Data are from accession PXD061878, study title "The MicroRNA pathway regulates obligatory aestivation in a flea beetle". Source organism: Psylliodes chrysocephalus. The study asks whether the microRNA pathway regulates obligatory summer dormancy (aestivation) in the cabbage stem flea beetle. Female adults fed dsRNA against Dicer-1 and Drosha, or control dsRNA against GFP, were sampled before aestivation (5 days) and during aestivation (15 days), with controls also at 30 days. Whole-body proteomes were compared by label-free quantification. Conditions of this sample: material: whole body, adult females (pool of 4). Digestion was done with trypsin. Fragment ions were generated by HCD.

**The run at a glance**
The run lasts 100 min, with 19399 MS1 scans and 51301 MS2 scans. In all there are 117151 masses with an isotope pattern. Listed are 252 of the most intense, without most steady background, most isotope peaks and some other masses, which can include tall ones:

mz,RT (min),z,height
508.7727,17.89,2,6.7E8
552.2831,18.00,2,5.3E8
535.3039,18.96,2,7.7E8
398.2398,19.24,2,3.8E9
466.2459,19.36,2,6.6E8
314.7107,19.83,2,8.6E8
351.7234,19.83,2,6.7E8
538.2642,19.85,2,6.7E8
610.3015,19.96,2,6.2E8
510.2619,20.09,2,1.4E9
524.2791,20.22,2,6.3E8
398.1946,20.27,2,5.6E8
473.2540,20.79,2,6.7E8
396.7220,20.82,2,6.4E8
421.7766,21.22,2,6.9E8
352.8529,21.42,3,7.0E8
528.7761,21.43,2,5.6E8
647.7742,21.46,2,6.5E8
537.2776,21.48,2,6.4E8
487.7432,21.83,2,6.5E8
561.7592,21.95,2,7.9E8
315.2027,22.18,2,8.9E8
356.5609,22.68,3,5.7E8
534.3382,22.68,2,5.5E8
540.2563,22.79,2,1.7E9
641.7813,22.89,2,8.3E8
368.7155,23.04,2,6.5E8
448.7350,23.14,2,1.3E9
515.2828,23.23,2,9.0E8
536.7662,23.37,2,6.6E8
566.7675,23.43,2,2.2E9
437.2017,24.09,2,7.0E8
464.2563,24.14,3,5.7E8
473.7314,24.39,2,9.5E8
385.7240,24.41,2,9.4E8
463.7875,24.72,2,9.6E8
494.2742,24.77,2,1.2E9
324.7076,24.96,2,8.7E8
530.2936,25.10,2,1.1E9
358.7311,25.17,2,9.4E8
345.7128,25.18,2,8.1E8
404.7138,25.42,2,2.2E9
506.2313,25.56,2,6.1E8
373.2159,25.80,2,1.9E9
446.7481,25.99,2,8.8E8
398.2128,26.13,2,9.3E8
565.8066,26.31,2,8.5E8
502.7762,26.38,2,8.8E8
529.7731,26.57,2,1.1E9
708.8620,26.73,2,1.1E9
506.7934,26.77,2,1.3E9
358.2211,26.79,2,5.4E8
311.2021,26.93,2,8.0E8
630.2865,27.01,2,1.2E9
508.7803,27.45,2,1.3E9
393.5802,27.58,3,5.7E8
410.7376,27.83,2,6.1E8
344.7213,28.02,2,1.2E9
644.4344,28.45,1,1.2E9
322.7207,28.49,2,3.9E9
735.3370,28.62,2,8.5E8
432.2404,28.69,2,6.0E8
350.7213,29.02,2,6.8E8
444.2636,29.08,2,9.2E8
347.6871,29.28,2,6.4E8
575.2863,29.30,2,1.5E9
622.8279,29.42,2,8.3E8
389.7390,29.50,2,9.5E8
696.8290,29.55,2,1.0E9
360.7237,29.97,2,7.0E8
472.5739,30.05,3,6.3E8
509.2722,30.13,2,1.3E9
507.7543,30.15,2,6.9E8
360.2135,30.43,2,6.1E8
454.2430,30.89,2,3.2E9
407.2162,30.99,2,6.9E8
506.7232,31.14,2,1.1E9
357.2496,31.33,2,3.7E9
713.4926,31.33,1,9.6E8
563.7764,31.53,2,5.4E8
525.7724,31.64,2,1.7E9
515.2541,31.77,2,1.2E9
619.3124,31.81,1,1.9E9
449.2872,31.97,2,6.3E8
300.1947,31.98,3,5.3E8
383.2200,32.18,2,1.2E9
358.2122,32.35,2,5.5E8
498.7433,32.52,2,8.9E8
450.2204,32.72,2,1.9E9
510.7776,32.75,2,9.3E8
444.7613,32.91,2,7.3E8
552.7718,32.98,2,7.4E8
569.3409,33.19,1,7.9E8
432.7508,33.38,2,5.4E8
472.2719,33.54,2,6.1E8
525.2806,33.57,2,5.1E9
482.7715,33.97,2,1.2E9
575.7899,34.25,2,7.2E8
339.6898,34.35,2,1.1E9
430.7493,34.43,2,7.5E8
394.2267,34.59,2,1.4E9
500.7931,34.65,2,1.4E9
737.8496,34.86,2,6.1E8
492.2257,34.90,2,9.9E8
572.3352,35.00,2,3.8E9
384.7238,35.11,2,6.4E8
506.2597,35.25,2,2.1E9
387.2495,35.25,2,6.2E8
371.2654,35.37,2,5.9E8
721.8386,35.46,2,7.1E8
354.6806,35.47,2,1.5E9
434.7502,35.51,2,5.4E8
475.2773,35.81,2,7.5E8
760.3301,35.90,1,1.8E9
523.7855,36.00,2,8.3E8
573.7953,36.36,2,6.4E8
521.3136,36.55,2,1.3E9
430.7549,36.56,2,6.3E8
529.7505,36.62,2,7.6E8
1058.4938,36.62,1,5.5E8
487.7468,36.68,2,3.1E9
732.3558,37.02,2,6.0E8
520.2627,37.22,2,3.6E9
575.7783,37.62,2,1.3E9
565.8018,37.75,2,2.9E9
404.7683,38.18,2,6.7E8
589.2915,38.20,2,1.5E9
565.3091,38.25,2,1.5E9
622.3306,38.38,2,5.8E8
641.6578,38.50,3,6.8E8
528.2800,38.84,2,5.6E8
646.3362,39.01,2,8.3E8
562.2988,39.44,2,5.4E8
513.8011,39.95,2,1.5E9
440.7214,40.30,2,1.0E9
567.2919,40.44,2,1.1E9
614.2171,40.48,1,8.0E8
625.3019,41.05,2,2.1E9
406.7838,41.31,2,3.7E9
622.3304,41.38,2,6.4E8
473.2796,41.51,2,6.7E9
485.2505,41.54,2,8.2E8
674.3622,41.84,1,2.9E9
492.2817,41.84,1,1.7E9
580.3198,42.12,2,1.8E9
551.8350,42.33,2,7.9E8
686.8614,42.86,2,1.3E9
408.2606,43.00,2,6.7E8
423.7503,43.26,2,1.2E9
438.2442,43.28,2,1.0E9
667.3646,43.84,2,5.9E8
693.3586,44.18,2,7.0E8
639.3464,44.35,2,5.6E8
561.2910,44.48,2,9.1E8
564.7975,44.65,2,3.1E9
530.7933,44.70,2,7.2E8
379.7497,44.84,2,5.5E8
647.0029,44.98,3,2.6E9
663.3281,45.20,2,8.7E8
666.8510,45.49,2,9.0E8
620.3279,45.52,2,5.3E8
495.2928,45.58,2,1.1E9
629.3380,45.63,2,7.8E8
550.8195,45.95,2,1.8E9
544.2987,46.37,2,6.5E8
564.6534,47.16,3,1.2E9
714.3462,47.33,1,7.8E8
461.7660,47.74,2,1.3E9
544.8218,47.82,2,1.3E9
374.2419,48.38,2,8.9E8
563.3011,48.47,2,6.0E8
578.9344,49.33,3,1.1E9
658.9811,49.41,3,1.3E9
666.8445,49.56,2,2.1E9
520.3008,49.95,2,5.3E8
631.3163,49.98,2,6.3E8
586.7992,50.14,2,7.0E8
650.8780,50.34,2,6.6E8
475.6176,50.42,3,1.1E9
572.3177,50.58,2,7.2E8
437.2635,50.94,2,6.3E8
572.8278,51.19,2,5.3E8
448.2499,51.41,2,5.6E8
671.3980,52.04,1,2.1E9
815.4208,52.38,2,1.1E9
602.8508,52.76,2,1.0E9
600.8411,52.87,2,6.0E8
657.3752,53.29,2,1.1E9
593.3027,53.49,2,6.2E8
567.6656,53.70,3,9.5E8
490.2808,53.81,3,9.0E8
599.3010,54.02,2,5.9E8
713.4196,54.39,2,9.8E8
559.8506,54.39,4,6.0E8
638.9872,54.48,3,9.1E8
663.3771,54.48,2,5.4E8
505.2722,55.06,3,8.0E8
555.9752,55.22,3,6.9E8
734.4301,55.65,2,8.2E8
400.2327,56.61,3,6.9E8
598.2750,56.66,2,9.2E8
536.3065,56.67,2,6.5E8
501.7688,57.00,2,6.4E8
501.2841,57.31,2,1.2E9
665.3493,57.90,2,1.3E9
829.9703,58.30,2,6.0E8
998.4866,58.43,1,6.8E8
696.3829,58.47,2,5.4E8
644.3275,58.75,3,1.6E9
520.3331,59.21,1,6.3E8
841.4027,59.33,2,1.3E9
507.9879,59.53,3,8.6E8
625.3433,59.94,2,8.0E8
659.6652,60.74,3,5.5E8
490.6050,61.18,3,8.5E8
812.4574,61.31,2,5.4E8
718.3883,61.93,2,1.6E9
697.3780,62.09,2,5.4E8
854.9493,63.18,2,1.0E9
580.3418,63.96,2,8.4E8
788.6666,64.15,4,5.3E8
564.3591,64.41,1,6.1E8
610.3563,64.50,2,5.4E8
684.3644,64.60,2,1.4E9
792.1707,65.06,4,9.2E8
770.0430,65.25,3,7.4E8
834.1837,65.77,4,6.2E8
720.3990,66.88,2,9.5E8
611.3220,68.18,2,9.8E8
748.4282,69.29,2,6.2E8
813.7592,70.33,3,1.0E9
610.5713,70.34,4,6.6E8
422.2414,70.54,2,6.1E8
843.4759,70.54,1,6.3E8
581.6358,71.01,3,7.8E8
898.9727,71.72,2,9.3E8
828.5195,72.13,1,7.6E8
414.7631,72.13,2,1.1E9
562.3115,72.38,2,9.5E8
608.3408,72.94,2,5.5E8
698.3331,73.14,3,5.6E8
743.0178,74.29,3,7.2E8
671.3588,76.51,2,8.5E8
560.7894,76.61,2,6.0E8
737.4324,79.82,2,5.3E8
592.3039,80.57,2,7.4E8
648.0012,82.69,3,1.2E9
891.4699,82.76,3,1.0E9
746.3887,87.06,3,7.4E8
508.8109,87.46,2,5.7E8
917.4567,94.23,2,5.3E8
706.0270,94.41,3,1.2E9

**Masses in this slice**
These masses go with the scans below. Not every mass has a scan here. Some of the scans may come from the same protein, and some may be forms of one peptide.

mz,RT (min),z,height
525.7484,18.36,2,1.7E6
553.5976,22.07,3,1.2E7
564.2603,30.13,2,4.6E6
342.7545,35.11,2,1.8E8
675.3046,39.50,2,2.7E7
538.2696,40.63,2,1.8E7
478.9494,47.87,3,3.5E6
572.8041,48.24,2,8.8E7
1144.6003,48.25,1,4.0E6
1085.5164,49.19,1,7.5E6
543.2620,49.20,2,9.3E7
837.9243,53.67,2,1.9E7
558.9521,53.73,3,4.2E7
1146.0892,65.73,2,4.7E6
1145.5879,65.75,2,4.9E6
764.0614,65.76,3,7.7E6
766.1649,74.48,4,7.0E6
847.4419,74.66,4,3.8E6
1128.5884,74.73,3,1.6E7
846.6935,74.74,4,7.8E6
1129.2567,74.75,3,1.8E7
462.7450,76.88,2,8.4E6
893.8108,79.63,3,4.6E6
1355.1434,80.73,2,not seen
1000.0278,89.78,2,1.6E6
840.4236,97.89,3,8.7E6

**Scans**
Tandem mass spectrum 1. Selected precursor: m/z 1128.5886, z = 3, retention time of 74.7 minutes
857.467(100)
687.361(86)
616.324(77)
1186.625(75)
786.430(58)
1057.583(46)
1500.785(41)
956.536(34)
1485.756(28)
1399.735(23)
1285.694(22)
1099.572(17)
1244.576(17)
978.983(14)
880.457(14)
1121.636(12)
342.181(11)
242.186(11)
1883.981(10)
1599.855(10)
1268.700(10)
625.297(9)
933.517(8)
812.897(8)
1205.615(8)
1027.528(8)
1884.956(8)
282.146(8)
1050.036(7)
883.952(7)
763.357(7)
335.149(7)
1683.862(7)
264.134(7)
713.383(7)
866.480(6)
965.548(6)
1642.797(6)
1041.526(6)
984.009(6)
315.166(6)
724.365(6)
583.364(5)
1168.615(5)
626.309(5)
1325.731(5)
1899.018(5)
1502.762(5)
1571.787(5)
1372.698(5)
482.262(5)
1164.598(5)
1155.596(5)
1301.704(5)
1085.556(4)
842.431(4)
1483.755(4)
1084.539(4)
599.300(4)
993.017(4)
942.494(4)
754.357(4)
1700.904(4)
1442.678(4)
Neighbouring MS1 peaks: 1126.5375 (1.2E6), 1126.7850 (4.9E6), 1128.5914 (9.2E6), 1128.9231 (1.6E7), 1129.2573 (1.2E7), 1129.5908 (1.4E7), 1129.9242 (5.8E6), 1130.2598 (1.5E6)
What it could be:
#1 LKPPFPADVGVFGC[Carbamidomethyl]PTTVTNVETVAVAPAIC[Carbamidomethyl]R: 0.99
Source protein: NADH dehydrogenase [ubiquinone] flavoprotein 1, mitochondrial (PSYICH_LOCUS5949, A0A9P0GCY7)
What each peak is: 242.19 -> b2, 315.17 -> internal-VTN, 335.15 -> y2, 342.18 -> internal-PPF, 583.36 -> b5, 599.30 -> y5-NH3, 616.32 -> y5, 625.30 -> internal-PPFPAD, 687.36 -> y6, 786.43 -> y7, 842.43 -> b16++, 857.47 -> y8, 866.48 -> b8, 883.95 -> b17-H2O++, 942.49 -> b18++, 956.54 -> y9, 965.55 -> b9, 984.01 -> b19-H2O++, 993.02 -> b19++, 1041.53 -> b20-NH3++, 1050.04 -> b20++, 1057.58 -> y10, 1099.57 -> b21++, 1121.64 -> b11, 1168.62 -> y11-H2O, 1186.63 -> y11, 1205.62 -> b23-H2O++, 1268.70 -> b12, 1285.69 -> y12, 1325.73 -> b13, 1399.74 -> y13, 1483.76 -> y14-NH3, 1485.76 -> b14, 1500.79 -> y14, 1571.79 -> y30++, 1599.86 -> y15, 1683.86 -> b16, 1700.90 -> y16, 1883.98 -> b18, 1899.02 -> y18

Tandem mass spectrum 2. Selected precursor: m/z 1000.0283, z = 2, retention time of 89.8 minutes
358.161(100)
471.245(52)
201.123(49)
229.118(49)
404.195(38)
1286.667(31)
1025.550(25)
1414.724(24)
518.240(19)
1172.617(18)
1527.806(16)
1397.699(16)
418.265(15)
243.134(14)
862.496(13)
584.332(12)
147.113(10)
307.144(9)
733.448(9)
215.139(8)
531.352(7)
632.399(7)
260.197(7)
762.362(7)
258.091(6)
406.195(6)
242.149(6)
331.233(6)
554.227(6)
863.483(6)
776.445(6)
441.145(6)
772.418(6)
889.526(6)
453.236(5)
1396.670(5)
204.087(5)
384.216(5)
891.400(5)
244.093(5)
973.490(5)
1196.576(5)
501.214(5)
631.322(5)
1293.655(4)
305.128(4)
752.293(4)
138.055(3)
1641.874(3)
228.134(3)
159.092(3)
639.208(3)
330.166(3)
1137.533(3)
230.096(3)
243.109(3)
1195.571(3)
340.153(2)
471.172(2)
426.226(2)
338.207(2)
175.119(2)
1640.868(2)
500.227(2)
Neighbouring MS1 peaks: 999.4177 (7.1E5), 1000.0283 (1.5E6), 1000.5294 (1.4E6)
What it could be:
#1 DIELLQNFYETTLSALK via the M+1 peak: 0.99
Source protein: PCI domain-containing protein (PSYICH_LOCUS860, A0A9P0CEK0)
What each peak is: 147.11 -> y1, 201.12 -> a2, 215.14 -> internal-TL, 229.12 -> b2, 242.15 -> internal-LQ, 243.11 -> internal-QN, 243.13 -> internal-IE, 260.20 -> y2, 330.17 -> a3, 331.23 -> y3, 340.15 -> b3-H2O, 358.16 -> b3, 418.27 -> y4, 453.24 -> b4-H2O, 471.25 -> b4, 531.35 -> y5, 554.23 -> internal-NFYE, 584.33 -> b5, 632.40 -> y6, 733.45 -> y7, 862.50 -> y8, 973.49 -> b8, 1025.55 -> y9, 1172.62 -> y10, 1286.67 -> y11, 1397.70 -> y12-NH3, 1414.72 -> y12, 1527.81 -> y13

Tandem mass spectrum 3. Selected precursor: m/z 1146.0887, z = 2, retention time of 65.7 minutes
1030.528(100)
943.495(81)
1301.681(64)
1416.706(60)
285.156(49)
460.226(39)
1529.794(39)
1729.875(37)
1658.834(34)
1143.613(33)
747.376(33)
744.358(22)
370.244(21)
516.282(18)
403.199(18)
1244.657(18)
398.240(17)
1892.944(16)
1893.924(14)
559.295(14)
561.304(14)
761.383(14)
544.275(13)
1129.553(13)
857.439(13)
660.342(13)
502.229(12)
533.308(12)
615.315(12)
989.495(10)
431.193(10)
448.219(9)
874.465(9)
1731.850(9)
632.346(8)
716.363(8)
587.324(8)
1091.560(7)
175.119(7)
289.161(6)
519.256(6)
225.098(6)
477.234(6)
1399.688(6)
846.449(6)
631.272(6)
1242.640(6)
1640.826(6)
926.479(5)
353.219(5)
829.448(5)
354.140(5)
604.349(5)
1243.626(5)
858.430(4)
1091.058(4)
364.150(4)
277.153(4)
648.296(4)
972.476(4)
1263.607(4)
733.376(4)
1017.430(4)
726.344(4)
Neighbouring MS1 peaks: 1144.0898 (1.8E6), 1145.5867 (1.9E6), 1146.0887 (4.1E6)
What it could be:
#1 LGNLYAELDGTISPVSTVGNNR via the M+1 peak: 0.99
Source protein: Translocon-associated protein subunit delta (PSYICH_LOCUS4434, A0A9P0CPS4)
What each peak is: 175.12 -> y1, 277.15 -> internal-LY, 285.16 -> b3, 289.16 -> y2, 364.15 -> internal-YAE, 370.24 -> a4, 398.24 -> b4, 448.22 -> internal-GNLY, 460.23 -> y4, 477.23 -> internal-LYAE, 533.31 -> a5, 544.28 -> b5-NH3, 559.30 -> y5, 561.30 -> b5, 604.35 -> a6, 615.32 -> b6-NH3, 632.35 -> b6, 660.34 -> y6, 744.36 -> b7-NH3, 747.38 -> y7, 761.38 -> b7, 846.45 -> y8, 857.44 -> b8-NH3, 874.47 -> b8, 943.50 -> y9, 972.48 -> b9-NH3, 989.50 -> b9, 1030.53 -> y10, 1129.55 -> b11-H2O, 1143.61 -> y11, 1242.64 -> b12-H2O, 1243.63 -> b12-NH3, 1244.66 -> y12, 1301.68 -> y13, 1399.69 -> y14-NH3, 1416.71 -> y14, 1529.79 -> y15, 1640.83 -> y16-H2O, 1658.83 -> y16, 1729.88 -> y17, 1892.94 -> y18

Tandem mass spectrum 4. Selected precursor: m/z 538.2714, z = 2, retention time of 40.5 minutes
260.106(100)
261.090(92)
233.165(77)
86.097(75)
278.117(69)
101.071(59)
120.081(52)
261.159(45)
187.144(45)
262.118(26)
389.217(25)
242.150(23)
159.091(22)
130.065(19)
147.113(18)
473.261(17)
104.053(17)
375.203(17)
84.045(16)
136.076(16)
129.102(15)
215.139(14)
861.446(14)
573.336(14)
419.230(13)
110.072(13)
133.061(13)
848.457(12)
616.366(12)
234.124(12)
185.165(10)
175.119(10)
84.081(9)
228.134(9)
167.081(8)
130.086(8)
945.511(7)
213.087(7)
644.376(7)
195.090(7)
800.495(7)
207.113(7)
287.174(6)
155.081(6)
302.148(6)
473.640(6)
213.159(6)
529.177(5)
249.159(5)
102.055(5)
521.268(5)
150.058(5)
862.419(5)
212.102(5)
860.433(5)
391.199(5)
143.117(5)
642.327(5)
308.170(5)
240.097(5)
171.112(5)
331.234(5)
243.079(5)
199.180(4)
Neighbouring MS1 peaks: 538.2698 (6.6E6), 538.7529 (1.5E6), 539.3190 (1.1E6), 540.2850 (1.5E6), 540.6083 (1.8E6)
What it could be: unknown

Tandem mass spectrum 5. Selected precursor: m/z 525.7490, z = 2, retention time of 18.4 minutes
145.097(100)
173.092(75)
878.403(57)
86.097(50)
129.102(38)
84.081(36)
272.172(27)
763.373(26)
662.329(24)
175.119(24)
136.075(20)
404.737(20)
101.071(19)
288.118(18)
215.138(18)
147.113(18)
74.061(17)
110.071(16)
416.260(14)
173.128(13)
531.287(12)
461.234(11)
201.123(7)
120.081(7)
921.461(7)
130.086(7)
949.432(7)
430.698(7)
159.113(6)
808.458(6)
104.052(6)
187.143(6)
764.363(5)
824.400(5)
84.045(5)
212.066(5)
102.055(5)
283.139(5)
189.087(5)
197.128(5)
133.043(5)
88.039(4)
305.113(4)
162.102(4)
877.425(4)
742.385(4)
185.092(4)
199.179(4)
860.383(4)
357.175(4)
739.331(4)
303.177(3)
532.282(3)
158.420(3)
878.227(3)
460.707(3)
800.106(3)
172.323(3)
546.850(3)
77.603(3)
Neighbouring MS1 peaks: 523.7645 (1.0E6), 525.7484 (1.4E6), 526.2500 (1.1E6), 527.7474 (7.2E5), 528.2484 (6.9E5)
What it could be:
#1 TADTMDIQR: 0.99
Source protein: Tumor suppressor candidate 3 (PSYICH_LOCUS1414, A0A9P0G5Q9)
What each peak is: 74.06 -> a1, 84.05 -> immonium Q-NH3, 86.10 -> immonium L/I, 88.04 -> immonium D, 101.07 -> immonium Q, 104.05 -> immonium M, 145.10 -> a2, 173.09 -> b2, 175.12 -> y1, 288.12 -> b3, 303.18 -> y2, 357.18 -> internal-DIQ, 416.26 -> y3, 430.70 -> y7-H2O++, 531.29 -> y4, 662.33 -> y5, 763.37 -> y6, 860.38 -> y7-H2O, 878.40 -> y7, 949.43 -> y8

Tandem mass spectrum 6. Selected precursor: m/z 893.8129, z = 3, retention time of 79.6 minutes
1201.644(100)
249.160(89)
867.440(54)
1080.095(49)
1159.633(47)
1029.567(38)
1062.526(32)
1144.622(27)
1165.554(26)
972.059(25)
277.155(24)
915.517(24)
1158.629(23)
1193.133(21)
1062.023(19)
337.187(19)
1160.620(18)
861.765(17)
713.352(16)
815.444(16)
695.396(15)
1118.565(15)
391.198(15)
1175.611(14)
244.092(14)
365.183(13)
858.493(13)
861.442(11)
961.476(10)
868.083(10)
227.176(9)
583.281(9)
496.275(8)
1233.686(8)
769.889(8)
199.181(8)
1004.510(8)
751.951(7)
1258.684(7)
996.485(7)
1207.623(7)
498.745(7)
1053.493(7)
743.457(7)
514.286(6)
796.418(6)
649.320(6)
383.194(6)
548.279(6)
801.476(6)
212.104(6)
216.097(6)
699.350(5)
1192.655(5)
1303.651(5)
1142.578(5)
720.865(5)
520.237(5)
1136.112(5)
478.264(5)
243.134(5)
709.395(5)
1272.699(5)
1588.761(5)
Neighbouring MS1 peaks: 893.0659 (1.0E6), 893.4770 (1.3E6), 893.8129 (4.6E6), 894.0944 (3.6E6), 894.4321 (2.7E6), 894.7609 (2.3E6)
What it could be:
#1 YINETDLNNVIRPTIEYLLTQR via the M+1 peak: 0.99
Source protein: LanC-like protein 2 (PSYICH_LOCUS15583, A0A9P0DB29)
What each peak is: 199.18 -> internal-LL-CO, 216.10 -> internal-NE-CO, 227.18 -> internal-LL, 243.13 -> internal-IE, 244.09 -> internal-NE, 249.16 -> a2, 277.16 -> b2, 391.20 -> b3, 520.24 -> b4, 695.40 -> y11++, 801.48 -> y13++, 858.49 -> y14++, 915.52 -> y15++, 972.06 -> y16++, 1029.57 -> y17++, 1080.10 -> y18++, 1136.11 -> y19-NH3++, 1144.62 -> y19++, 1193.13 -> y20-NH3++, 1201.64 -> y20++, 1233.69 -> y10

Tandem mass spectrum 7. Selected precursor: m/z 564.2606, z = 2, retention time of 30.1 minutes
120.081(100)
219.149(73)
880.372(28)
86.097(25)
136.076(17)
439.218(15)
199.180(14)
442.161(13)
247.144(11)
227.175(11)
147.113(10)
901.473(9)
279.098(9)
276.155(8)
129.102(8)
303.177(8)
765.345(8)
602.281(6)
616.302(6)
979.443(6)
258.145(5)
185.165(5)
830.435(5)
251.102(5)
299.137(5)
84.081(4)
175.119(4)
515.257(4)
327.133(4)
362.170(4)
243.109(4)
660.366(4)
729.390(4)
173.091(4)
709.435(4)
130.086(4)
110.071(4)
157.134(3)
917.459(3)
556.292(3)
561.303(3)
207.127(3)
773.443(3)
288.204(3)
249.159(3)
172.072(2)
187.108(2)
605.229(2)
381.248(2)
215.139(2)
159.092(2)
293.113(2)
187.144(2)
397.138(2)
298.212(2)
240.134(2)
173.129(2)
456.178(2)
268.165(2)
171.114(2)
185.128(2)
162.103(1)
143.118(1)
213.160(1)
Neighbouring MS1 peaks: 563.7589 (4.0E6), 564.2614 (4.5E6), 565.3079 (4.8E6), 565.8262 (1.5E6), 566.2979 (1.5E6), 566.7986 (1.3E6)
What it could be: no reliable match

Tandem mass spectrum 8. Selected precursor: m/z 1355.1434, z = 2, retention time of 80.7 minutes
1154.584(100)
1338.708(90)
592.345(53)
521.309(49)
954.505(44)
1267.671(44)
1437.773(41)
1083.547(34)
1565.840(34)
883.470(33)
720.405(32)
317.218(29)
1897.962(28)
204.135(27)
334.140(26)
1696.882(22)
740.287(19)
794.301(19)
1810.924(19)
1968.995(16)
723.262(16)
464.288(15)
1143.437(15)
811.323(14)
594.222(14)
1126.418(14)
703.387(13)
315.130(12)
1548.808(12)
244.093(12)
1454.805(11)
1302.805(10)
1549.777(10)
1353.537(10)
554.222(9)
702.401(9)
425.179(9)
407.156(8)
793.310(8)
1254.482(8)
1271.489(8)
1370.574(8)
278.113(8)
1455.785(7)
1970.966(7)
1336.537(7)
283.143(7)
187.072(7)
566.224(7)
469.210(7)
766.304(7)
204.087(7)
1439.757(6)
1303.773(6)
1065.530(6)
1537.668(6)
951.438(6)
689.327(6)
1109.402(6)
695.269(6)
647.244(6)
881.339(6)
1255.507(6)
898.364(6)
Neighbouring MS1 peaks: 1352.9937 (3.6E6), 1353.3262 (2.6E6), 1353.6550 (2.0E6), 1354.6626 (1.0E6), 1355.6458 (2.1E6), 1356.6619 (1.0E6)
What it could be:
#1 GEFYNEASNMQVAIAEAYQAGFLGK via the M+1 peak: 0.99
Source protein: NADH dehydrogenase [ubiquinone] flavoprotein 1, mitochondrial (PSYICH_LOCUS5949, A0A9P0GCY7)
What each peak is: 187.07 -> b2, 204.14 -> y2, 244.09 -> internal-NE, 278.11 -> internal-YN, 315.13 -> internal-NEA, 317.22 -> y3, 334.14 -> b3, 407.16 -> internal-YNE, 425.18 -> internal-FYN, 464.29 -> y4, 521.31 -> y5, 554.22 -> internal-EFYN, 592.35 -> y6, 594.22 -> b5-NH3, 720.41 -> y7, 723.26 -> b6-NH3, 740.29 -> b6, 793.31 -> b7-H2O, 794.30 -> b7-NH3, 811.32 -> b7, 881.34 -> b8-NH3, 883.47 -> y8, 898.36 -> b8, 954.51 -> y9, 1065.53 -> y10-H2O, 1083.55 -> y10, 1126.42 -> b10-NH3, 1143.44 -> b10, 1154.58 -> y11, 1254.48 -> b11-NH3, 1267.67 -> y12, 1271.49 -> b11, 1338.71 -> y13, 1353.54 -> b12-NH3, 1370.57 -> b12, 1437.77 -> y14, 1537.67 -> b14-NH3, 1548.81 -> y15-NH3, 1565.84 -> y15, 1696.88 -> y16, 1810.92 -> y17, 1897.96 -> y18, 1969.00 -> y19

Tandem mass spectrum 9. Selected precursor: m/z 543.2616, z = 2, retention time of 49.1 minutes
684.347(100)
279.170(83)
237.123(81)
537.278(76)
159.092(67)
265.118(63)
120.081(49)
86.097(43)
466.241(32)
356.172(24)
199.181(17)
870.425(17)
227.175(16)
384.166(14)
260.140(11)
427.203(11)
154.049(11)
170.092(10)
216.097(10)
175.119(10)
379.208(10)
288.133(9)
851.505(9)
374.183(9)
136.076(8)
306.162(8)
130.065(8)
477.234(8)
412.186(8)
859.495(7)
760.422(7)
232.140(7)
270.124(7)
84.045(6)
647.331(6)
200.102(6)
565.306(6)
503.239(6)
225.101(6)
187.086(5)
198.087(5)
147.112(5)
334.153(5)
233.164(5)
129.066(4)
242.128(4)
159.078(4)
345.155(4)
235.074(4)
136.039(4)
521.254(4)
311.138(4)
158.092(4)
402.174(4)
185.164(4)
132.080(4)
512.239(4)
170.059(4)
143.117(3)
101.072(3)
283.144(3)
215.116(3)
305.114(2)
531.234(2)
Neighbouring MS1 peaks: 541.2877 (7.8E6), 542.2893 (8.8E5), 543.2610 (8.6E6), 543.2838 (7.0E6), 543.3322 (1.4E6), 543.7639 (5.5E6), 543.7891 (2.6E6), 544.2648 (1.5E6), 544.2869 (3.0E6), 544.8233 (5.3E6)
What it could be:
#1 GGTWFASFGR: 0.99
Source protein: NADH dehydrogenase [ubiquinone] flavoprotein 1, mitochondrial (PSYICH_LOCUS5949, A0A9P0GCY7)
What each peak is: 120.08 -> immonium F, 158.09 -> y1-NH3, 159.08 -> internal-GT, 159.09 -> immonium W, 175.12 -> y1, 198.09 -> b3-H2O, 215.12 -> y2-NH3, 216.10 -> b3, 232.14 -> y2, 260.14 -> y5-H2O++, 270.12 -> internal-TW-H2O, 288.13 -> internal-TW, 306.16 -> internal-WF-CO, 334.15 -> internal-WF, 345.16 -> internal-GTW, 374.18 -> a4, 379.21 -> y3, 384.17 -> b4-H2O, 402.17 -> b4, 427.20 -> y7-NH3++, 466.24 -> y4, 477.23 -> y8-H2O++, 531.23 -> b5-H2O, 537.28 -> y5, 684.35 -> y6, 870.43 -> y7

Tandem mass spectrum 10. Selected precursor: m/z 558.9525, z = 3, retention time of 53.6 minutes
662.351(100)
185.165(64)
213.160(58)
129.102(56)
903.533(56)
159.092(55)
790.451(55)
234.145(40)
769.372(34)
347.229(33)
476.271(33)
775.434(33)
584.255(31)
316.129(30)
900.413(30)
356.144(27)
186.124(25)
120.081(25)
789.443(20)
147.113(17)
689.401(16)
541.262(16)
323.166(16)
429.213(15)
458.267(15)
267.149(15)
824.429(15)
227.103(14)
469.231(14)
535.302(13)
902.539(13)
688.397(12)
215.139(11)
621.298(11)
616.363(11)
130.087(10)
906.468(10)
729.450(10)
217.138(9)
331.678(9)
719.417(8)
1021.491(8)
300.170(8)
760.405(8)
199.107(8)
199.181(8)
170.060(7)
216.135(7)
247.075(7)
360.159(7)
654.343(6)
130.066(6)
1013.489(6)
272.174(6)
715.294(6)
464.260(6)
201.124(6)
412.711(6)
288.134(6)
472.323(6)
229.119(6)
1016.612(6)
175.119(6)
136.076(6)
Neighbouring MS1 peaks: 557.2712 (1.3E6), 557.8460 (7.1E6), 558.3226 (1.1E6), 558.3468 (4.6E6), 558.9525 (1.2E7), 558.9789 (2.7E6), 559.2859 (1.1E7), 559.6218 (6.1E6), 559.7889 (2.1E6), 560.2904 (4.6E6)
What it could be:
#1 GKPEEIDMLWEISK: 0.99
Source protein: NADH dehydrogenase [ubiquinone] flavoprotein 1, mitochondrial (PSYICH_LOCUS5949, A0A9P0GCY7)
What each peak is: 129.10 -> y1-H2O, 130.09 -> y1-NH3, 147.11 -> y1, 159.09 -> immonium W, 186.12 -> b2, 199.11 -> internal-PE-CO, 201.12 -> internal-IS, 216.14 -> y2-H2O, 227.10 -> internal-PE, 229.12 -> internal-ID, 234.15 -> y2, 247.08 -> internal-DM, 272.17 -> internal-LW-CO, 288.13 -> internal-WE-CO, 300.17 -> internal-LW, 316.13 -> internal-WE, 323.17 -> y5-NH3++, 331.68 -> y5++, 347.23 -> y3, 356.14 -> internal-PEE, 360.16 -> internal-IDM, 429.21 -> internal-LWE, 469.23 -> internal-PEEI, 476.27 -> y4, 541.26 -> b5, 584.26 -> internal-PEEID, 654.34 -> b6, 662.35 -> y5, 715.29 -> internal-PEEIDM, 769.37 -> b7, 775.43 -> y6, 900.41 -> b8, 906.47 -> y7, 1013.49 -> b9

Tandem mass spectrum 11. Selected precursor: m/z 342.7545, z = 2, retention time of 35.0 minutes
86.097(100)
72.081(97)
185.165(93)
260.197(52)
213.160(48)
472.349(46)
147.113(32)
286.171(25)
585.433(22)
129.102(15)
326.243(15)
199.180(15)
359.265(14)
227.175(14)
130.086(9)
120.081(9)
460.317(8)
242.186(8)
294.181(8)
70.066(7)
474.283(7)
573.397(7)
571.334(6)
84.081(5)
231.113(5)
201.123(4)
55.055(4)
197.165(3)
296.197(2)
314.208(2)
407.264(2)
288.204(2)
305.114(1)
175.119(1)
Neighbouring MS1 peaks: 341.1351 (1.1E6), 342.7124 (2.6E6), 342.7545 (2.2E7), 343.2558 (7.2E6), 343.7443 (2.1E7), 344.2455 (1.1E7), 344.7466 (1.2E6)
What it could be: unassigned

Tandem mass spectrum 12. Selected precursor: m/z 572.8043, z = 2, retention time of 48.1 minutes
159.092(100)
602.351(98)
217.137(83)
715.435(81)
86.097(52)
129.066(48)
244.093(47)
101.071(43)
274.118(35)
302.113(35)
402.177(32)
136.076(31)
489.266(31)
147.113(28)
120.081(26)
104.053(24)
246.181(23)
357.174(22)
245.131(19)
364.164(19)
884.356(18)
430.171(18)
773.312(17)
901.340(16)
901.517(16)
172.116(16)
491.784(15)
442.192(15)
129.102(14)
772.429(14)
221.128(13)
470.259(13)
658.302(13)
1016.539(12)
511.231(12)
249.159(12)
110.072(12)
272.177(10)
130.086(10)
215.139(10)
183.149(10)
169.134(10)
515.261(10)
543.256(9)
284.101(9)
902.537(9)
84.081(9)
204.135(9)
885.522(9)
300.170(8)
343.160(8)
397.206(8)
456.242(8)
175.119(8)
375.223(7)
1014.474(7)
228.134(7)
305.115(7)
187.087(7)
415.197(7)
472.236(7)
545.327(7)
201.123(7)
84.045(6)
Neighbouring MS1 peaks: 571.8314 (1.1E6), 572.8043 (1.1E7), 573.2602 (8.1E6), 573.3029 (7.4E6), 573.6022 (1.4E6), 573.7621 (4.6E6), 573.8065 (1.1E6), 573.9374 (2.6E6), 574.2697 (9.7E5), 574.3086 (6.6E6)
What it could be:
#1 GADWIINEVK: 0.99
Source protein: NADH dehydrogenase [ubiquinone] flavoprotein 1, mitochondrial (PSYICH_LOCUS5949, A0A9P0GCY7)
What each peak is: 84.05 -> immonium E-H2O, 84.08 -> immonium K-NH3, 86.10 -> immonium L/I, 101.07 -> a2, 129.07 -> b2, 129.10 -> y1-H2O, 130.09 -> y1-NH3, 147.11 -> y1, 159.09 -> immonium W, 228.13 -> internal-IN, 244.09 -> b3, 246.18 -> y2, 272.18 -> internal-WI-CO, 274.12 -> internal-DW-CO, 300.17 -> internal-WI, 302.11 -> internal-DW, 343.16 -> internal-NEV, 357.17 -> internal-INE, 375.22 -> y3, 402.18 -> a4, 415.20 -> internal-DWI, 430.17 -> b4, 456.24 -> internal-INEV, 470.26 -> internal-IINE, 472.24 -> y4-NH3, 489.27 -> y4, 515.26 -> a5, 543.26 -> b5, 602.35 -> y5, 715.44 -> y6, 901.52 -> y7, 1016.54 -> y8
Probable co-eluting peptide: MLQDFFC[Carbamidomethyl]GK (2+), giving 204.14 -> y2, 245.13 -> b2, 364.16 -> y3, 511.23 -> y4, 658.30 -> y5, 1014.47 -> y8

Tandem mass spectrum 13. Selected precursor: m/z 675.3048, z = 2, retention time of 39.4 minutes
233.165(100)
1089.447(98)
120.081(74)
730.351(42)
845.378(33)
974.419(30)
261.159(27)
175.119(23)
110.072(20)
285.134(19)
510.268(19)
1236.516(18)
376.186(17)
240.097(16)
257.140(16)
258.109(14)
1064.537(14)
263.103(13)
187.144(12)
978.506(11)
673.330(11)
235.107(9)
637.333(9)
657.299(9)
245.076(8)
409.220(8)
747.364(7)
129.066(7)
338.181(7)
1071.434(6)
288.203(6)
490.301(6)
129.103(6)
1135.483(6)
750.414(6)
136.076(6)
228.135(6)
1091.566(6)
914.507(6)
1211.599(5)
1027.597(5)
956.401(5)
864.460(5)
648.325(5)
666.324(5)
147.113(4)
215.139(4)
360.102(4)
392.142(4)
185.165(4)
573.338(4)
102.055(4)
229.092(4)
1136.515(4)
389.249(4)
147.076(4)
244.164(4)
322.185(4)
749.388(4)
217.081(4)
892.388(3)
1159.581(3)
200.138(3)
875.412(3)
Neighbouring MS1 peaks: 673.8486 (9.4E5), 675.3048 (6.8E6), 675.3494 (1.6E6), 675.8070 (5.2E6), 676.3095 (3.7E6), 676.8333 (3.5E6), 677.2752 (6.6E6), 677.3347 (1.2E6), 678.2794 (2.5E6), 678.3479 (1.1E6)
What it could be:
#1 LFDEDGYTAYR: 0.99
Source protein: Translocon-associated protein subunit delta (PSYICH_LOCUS4434, A0A9P0CPS4)
What each peak is: 102.06 -> immonium E, 120.08 -> immonium F, 136.08 -> immonium Y, 175.12 -> y1, 217.08 -> internal-DE-CO, 233.17 -> a2, 235.11 -> internal-AY, 245.08 -> internal-DE, 261.16 -> b2, 263.10 -> internal-FD, 338.18 -> y2, 360.10 -> internal-DED, 376.19 -> b3, 392.14 -> internal-FDE, 409.22 -> y3, 510.27 -> y4, 673.33 -> y5, 730.35 -> y6, 845.38 -> y7, 974.42 -> y8, 1071.43 -> y9-H2O, 1089.45 -> y9, 1236.52 -> y10

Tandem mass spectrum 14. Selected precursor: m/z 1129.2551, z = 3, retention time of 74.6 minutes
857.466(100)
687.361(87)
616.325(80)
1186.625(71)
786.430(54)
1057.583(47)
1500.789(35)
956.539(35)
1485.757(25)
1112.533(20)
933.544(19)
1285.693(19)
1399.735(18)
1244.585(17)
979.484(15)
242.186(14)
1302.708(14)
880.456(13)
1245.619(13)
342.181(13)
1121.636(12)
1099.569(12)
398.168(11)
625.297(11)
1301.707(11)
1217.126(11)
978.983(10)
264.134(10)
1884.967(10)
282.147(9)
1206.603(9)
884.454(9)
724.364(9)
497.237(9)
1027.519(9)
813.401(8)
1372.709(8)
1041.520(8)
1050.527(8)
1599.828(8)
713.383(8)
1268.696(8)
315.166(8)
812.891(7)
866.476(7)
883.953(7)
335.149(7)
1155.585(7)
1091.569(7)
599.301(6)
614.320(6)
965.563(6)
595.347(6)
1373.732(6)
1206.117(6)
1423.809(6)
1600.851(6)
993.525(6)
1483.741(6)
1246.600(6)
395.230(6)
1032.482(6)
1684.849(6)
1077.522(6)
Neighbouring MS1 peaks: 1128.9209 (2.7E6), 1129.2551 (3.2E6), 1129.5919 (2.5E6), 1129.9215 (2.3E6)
What it could be:
#1 LKPPFPADVGVFGC[Carbamidomethyl]PTTVTNVETVAVAPAIC[Carbamidomethyl]R via the M+2 peak: 0.99
Source protein: NADH dehydrogenase [ubiquinone] flavoprotein 1, mitochondrial (PSYICH_LOCUS5949, A0A9P0GCY7)
What each peak is: 242.19 -> b2, 315.17 -> internal-VTN, 335.15 -> y2, 342.18 -> internal-PPF, 599.30 -> y5-NH3, 616.33 -> y5, 625.30 -> internal-PPFPAD, 687.36 -> y6, 786.43 -> y7, 857.47 -> y8, 866.48 -> b8, 883.95 -> b17-H2O++, 884.45 -> b17-H2O++ isotope, 956.54 -> y9, 1041.52 -> b20-NH3++, 1057.58 -> y10, 1099.57 -> b21++, 1121.64 -> b11, 1155.59 -> b22-NH3++, 1186.63 -> y11, 1268.70 -> b12, 1285.69 -> y12, 1399.74 -> y13, 1485.76 -> b14, 1500.79 -> y14

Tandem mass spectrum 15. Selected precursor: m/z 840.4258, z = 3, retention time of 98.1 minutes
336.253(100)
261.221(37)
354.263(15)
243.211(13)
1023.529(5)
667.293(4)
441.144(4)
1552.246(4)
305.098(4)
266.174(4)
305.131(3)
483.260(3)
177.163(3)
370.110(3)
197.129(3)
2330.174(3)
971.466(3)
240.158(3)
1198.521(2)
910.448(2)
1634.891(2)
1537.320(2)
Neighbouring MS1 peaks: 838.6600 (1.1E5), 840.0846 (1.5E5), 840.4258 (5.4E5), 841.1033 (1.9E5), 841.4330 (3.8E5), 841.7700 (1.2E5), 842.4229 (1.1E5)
What it could be: no confident match

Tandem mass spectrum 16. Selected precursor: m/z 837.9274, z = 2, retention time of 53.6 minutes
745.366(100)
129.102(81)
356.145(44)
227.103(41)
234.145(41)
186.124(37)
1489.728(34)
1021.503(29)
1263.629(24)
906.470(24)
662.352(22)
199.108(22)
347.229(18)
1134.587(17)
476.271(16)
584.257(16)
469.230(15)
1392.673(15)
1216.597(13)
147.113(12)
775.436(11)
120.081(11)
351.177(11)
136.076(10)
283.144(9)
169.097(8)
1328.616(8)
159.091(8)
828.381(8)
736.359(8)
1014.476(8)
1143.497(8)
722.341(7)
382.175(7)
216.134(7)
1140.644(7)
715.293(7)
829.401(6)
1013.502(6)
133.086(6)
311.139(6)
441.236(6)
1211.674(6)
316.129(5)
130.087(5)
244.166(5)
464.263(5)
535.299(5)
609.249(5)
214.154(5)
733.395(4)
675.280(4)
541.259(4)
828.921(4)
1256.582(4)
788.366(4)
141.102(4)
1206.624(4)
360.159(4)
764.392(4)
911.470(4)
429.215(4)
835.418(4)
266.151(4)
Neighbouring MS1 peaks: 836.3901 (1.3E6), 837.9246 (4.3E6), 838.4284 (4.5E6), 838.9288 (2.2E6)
Same neutral mass as scan 10, at another charge and at about the same time. Recurring here: that scan's b9, y1, y2, y3, y4, y5, y6 and y7.
What it could be:
#1 GKPEEIDMLWEISK: 0.99
Source protein: NADH dehydrogenase [ubiquinone] flavoprotein 1, mitochondrial (PSYICH_LOCUS5949, A0A9P0GCY7)
What each peak is: 129.10 -> y1-H2O, 130.09 -> y1-NH3, 147.11 -> y1, 159.09 -> immonium W, 169.10 -> b2-NH3, 186.12 -> b2, 199.11 -> internal-PE-CO, 216.13 -> y2-H2O, 227.10 -> internal-PE, 234.15 -> y2, 266.15 -> b3-NH3, 316.13 -> internal-WE, 347.23 -> y3, 356.15 -> internal-PEE, 360.16 -> internal-IDM, 429.22 -> internal-LWE, 469.23 -> internal-PEEI, 476.27 -> y4, 541.26 -> b5, 584.26 -> internal-PEEID, 662.35 -> y5, 715.29 -> internal-PEEIDM, 736.36 -> y12-H2O++, 745.37 -> y12++, 775.44 -> y6, 828.92 -> parent-H2O++, 906.47 -> y7, 1013.50 -> b9, 1021.50 -> y8, 1134.59 -> y9, 1263.63 -> y10, 1328.62 -> b11, 1392.67 -> y11, 1489.73 -> y12

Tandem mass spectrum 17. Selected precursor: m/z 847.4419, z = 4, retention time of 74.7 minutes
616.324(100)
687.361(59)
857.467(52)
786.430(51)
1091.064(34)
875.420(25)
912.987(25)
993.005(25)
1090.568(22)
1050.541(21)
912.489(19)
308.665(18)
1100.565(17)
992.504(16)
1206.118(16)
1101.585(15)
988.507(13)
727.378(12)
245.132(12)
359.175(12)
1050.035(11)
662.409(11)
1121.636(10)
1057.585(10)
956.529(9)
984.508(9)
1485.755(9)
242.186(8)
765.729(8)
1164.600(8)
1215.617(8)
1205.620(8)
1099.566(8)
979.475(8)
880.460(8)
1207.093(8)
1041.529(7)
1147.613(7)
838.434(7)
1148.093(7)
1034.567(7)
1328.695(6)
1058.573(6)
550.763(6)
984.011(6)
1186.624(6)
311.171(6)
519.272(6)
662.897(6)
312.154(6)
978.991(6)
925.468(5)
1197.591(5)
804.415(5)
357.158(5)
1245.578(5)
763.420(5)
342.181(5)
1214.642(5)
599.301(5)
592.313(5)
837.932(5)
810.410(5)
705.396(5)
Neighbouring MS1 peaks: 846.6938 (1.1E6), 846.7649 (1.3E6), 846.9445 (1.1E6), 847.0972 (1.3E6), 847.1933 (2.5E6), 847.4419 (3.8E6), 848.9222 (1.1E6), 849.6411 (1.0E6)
What it could be:
#1 LKPPFPADVGVFGC[Carbamidomethyl]PTTVTNVETVAVAPAIC[Carbamidomethyl]R via the M+3 peak: 0.70
#2 LKPPFPADVGVFGC[Carbamidomethyl]PTTVTN[Deamidated]VETVAVAPAIC[Carbamidomethyl]R via the M+2 peak: 0.15
The extra dalton could be deamidation or an isotope peak.
Source protein: NADH dehydrogenase [ubiquinone] flavoprotein 1, mitochondrial (PSYICH_LOCUS5949, A0A9P0GCY7)
What each peak is (top candidate): 242.19 -> b2, 308.67 -> y5++, 342.18 -> internal-PPF, 519.27 -> y4, 599.30 -> y5-NH3, 616.32 -> y5, 662.41 -> b6-H2O, 687.36 -> y6, 786.43 -> y7, 857.47 -> y8, 956.53 -> y9, 984.01 -> b19-H2O++, 984.51 -> b19-NH3++, 993.01 -> b19++, 1041.53 -> b20-NH3++, 1050.04 -> b20++, 1050.54 -> b20++ isotope, 1057.59 -> y10, 1090.57 -> b21-H2O++, 1091.06 -> b21-NH3++, 1099.57 -> b21++, 1121.64 -> b11, 1186.62 -> y11, 1205.62 -> b23-H2O++, 1206.12 -> b23-H2O++ isotope, 1485.76 -> b14

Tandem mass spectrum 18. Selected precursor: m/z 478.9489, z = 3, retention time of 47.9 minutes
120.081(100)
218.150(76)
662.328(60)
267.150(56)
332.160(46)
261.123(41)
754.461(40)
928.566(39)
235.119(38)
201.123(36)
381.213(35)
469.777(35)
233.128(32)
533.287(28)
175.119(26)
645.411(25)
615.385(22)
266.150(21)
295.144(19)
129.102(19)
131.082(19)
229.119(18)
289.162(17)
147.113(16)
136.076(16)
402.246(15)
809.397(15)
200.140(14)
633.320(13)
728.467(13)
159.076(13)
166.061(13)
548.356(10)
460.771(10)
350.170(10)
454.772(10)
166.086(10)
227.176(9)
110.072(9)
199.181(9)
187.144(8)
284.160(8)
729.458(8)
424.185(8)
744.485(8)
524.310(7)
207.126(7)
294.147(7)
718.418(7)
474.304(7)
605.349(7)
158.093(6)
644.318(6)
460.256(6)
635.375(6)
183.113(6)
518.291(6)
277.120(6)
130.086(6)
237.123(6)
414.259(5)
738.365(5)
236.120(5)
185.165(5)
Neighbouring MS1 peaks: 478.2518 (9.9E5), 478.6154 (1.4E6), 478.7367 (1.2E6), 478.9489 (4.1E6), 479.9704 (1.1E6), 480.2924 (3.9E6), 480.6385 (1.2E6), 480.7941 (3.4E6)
What it could be:
#1 SAIPHPLIMSVIR via the M+1 peak: 0.85
Source protein: PCI domain-containing protein (PSYICH_LOCUS860, A0A9P0CEK0)
What each peak is: 110.07 -> immonium H, 131.08 -> a2, 158.09 -> y1-NH3, 159.08 -> b2, 175.12 -> y1, 474.30 -> y4, 524.31 -> y9-H2O++, 605.35 -> y5, 928.57 -> y8

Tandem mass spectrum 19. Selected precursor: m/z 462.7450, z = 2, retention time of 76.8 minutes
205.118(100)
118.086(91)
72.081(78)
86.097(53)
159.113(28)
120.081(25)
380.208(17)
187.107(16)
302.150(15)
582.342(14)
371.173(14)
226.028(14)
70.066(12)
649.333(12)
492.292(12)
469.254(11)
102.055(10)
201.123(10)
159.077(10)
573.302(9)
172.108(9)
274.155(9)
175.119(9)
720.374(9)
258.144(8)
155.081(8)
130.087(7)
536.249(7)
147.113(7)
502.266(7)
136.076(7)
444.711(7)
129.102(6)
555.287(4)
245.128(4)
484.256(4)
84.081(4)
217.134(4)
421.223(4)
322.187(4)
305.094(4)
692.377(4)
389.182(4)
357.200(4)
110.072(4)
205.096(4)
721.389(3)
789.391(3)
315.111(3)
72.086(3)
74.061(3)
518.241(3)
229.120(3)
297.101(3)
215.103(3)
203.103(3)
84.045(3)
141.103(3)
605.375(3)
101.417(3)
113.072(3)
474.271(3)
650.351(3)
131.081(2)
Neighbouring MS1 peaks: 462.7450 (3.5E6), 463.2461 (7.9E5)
What it could be:
#1 FPGFSLASV: 0.98
Source protein: LanC-like protein 2 (PSYICH_LOCUS15583, A0A9P0DB29)
What each peak is: 70.07 -> immonium P, 72.08 -> immonium V, 86.10 -> immonium L/I, 118.09 -> y1, 120.08 -> immonium F, 131.08 -> internal-AS-CO, 155.08 -> internal-PG, 159.08 -> internal-AS, 187.11 -> y2-H2O, 201.12 -> internal-SL, 205.10 -> internal-GF, 205.12 -> y2, 217.13 -> a2, 245.13 -> b2, 258.14 -> y3-H2O, 274.16 -> a3, 302.15 -> b3, 389.18 -> internal-PGFS, 502.27 -> internal-PGFSL, 518.24 -> b5-H2O, 536.25 -> b5, 573.30 -> internal-PGFSLA, 649.33 -> b6, 692.38 -> a7, 720.37 -> b7, 789.39 -> b8-H2O

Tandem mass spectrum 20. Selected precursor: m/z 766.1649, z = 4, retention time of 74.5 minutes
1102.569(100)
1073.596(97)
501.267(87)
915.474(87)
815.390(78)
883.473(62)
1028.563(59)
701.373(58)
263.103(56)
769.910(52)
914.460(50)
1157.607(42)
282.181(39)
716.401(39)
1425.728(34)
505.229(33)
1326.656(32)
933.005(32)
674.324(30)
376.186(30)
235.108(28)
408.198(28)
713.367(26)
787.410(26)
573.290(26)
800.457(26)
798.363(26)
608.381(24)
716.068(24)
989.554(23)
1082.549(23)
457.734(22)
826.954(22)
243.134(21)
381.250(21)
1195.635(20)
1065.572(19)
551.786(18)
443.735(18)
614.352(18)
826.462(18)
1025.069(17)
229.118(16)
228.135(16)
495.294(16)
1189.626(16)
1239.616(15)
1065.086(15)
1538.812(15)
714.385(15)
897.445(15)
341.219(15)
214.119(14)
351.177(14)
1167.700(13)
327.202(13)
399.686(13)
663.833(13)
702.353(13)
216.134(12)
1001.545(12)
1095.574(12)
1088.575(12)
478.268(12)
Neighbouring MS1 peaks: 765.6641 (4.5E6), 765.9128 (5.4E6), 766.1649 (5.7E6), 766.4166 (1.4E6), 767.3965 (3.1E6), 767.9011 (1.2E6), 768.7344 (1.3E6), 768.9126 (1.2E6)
What it could be:
#1 SKEDIQNVPALVNLIVSHPGAYNGPWLK via the M+2 peak: 0.99
Source protein: Translocon-associated protein subunit delta (PSYICH_LOCUS4434, A0A9P0CPS4)
What each peak is: 214.12 -> internal-NV, 216.13 -> b2, 228.14 -> internal-NL, 229.12 -> internal-DI, 235.11 -> internal-AY, 282.18 -> internal-PAL, 327.20 -> internal-LVN, 341.22 -> internal-NLI, 351.18 -> b6++, 381.25 -> internal-VPAL, 399.69 -> b7-NH3++, 408.20 -> b7++, 457.73 -> b8++, 495.29 -> internal-PALVN, 551.79 -> y10++, 573.29 -> b5, 608.38 -> internal-PALVNL, 663.83 -> y12++, 713.37 -> y13++, 716.07 -> y20+++, 716.40 -> y20+++ isotope, 769.91 -> y14++, 798.36 -> b7-NH3, 815.39 -> b7, 883.47 -> y16++, 914.46 -> b8, 933.01 -> y17++, 989.55 -> y18++, 1025.07 -> y19++, 1065.09 -> y20-NH3++, 1073.60 -> y20++, 1082.55 -> b10, 1102.57 -> y10, 1195.64 -> b11, 1239.62 -> y11, 1326.66 -> y12, 1425.73 -> y13, 1538.81 -> y14

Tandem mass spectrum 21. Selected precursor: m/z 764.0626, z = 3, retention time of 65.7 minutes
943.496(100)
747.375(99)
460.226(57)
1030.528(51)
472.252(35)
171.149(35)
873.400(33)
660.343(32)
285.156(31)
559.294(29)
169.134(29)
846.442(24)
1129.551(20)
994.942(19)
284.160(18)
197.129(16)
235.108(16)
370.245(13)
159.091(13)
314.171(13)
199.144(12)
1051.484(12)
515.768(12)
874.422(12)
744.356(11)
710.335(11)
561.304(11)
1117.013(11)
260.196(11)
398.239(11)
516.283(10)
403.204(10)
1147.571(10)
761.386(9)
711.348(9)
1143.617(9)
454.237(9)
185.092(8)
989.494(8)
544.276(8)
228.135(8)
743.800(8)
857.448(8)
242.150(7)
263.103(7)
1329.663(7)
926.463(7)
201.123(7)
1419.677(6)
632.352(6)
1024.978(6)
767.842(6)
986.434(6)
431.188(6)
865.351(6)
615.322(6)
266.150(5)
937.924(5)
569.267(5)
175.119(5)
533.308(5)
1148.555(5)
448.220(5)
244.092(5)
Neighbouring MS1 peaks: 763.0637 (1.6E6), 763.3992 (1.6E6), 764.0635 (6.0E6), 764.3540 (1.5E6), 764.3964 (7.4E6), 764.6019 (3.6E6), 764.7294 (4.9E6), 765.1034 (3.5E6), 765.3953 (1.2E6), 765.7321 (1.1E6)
What it could be:
#1 LGNLYAELDGTISPVSTVGNNR: 0.99
Source protein: Translocon-associated protein subunit delta (PSYICH_LOCUS4434, A0A9P0CPS4)
What each peak is: 169.13 -> internal-PV-CO, 175.12 -> y1, 185.09 -> internal-SP, 197.13 -> internal-PV, 201.12 -> internal-IS, 228.14 -> internal-NL, 235.11 -> internal-YA, 266.15 -> internal-SPV-H2O, 284.16 -> internal-SPV, 285.16 -> b3, 314.17 -> internal-AEL, 370.25 -> a4, 398.24 -> b4, 403.20 -> y3, 448.22 -> internal-GNLY, 460.23 -> y4, 472.25 -> y9++, 515.77 -> y10++, 533.31 -> a5, 544.28 -> b5-NH3, 559.29 -> y5, 561.30 -> b5, 660.34 -> y6, 744.36 -> b7-NH3, 747.38 -> y7, 761.39 -> b7, 846.44 -> y8, 857.45 -> b8-NH3, 926.46 -> y9-NH3, 943.50 -> y9, 989.49 -> b9, 1030.53 -> y10, 1129.55 -> b11-H2O, 1143.62 -> y11, 1147.57 -> b11, 1329.66 -> b13-H2O

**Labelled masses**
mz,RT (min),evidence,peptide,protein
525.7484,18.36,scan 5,TADTMDIQR,Tumor suppressor candidate 3 (A0A9P0G5Q9)
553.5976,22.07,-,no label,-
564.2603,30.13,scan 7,no label,-
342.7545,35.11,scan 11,no label,-
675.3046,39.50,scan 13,LFDEDGYTAYR,Translocon-associated protein subunit delta (A0A9P0CPS4)
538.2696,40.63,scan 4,no label,-
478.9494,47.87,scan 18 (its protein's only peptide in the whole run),SAIPHPLIMSVIR via the M+1 peak,PCI domain-containing protein (A0A9P0CEK0) (rests on one peptide)
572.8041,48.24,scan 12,GADWIINEVK,"NADH dehydrogenase [ubiquinone] flavoprotein 1, mitochondrial (A0A9P0GCY7)"
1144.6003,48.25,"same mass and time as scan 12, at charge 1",GADWIINEVK,"NADH dehydrogenase [ubiquinone] flavoprotein 1, mitochondrial (A0A9P0GCY7)"
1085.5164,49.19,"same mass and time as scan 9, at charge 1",GGTWFASFGR,"NADH dehydrogenase [ubiquinone] flavoprotein 1, mitochondrial (A0A9P0GCY7)"
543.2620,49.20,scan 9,GGTWFASFGR,"NADH dehydrogenase [ubiquinone] flavoprotein 1, mitochondrial (A0A9P0GCY7)"
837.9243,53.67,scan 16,GKPEEIDMLWEISK,"NADH dehydrogenase [ubiquinone] flavoprotein 1, mitochondrial (A0A9P0GCY7)"
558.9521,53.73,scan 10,GKPEEIDMLWEISK,"NADH dehydrogenase [ubiquinone] flavoprotein 1, mitochondrial (A0A9P0GCY7)"
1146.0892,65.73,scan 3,LGNLYAELDGTISPVSTVGNNR via the M+1 peak,Translocon-associated protein subunit delta (A0A9P0CPS4)
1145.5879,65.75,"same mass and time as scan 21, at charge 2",LGNLYAELDGTISPVSTVGNNR,Translocon-associated protein subunit delta (A0A9P0CPS4)
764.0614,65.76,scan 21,LGNLYAELDGTISPVSTVGNNR,Translocon-associated protein subunit delta (A0A9P0CPS4)
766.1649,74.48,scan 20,SKEDIQNVPALVNLIVSHPGAYNGPWLK via the M+2 peak,Translocon-associated protein subunit delta (A0A9P0CPS4)
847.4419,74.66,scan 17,LKPPFPADVGVFGC[Carbamidomethyl]PTTVTNVETVAVAPAIC[Carbamidomethyl]R via the M+3 peak (uncertain),"NADH dehydrogenase [ubiquinone] flavoprotein 1, mitochondrial (A0A9P0GCY7)"
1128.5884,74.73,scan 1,LKPPFPADVGVFGC[Carbamidomethyl]PTTVTNVETVAVAPAIC[Carbamidomethyl]R,"NADH dehydrogenase [ubiquinone] flavoprotein 1, mitochondrial (A0A9P0GCY7)"
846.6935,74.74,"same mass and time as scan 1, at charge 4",LKPPFPADVGVFGC[Carbamidomethyl]PTTVTNVETVAVAPAIC[Carbamidomethyl]R,"NADH dehydrogenase [ubiquinone] flavoprotein 1, mitochondrial (A0A9P0GCY7)"
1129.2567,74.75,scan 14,LKPPFPADVGVFGC[Carbamidomethyl]PTTVTNVETVAVAPAIC[Carbamidomethyl]R via the M+2 peak,"NADH dehydrogenase [ubiquinone] flavoprotein 1, mitochondrial (A0A9P0GCY7)"
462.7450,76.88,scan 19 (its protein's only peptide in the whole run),FPGFSLASV,LanC-like protein 2 (A0A9P0DB29) (rests on one peptide)
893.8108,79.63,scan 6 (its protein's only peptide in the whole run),YINETDLNNVIRPTIEYLLTQR via the M+1 peak,LanC-like protein 2 (A0A9P0DB29) (rests on one peptide)
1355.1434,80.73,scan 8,GEFYNEASNMQVAIAEAYQAGFLGK via the M+1 peak,"NADH dehydrogenase [ubiquinone] flavoprotein 1, mitochondrial (A0A9P0GCY7)"
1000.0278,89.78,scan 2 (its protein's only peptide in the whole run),DIELLQNFYETTLSALK via the M+1 peak,PCI domain-containing protein (A0A9P0CEK0) (rests on one peptide)
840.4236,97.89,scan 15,no label,-

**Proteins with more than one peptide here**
- Scans 1, 8, 9, 10, 12, 14, 16 and 17: 5 peptides of NADH dehydrogenase [ubiquinone] flavoprotein 1, mitochondrial (PSYICH_LOCUS5949, A0A9P0GCY7). These scans cover residues 87-96, 175-199, 240-271, 273-282 and 419-432 of its 475 residues.
- Scans 2 and 18: 2 peptides of PCI domain-containing protein (PSYICH_LOCUS860, A0A9P0CEK0). These scans cover residues 125-141 and 227-239 of its 451 residues.
- Scans 3, 13, 20 and 21: 3 peptides of Translocon-associated protein subunit delta (PSYICH_LOCUS4434, A0A9P0CPS4). These scans cover residues 57-78, 99-109 and 114-141 of its 166 residues.
- Scans 6 and 19: 2 peptides of LanC-like protein 2 (PSYICH_LOCUS15583, A0A9P0DB29). These scans cover residues 225-246 and 386-394 of its 394 residues.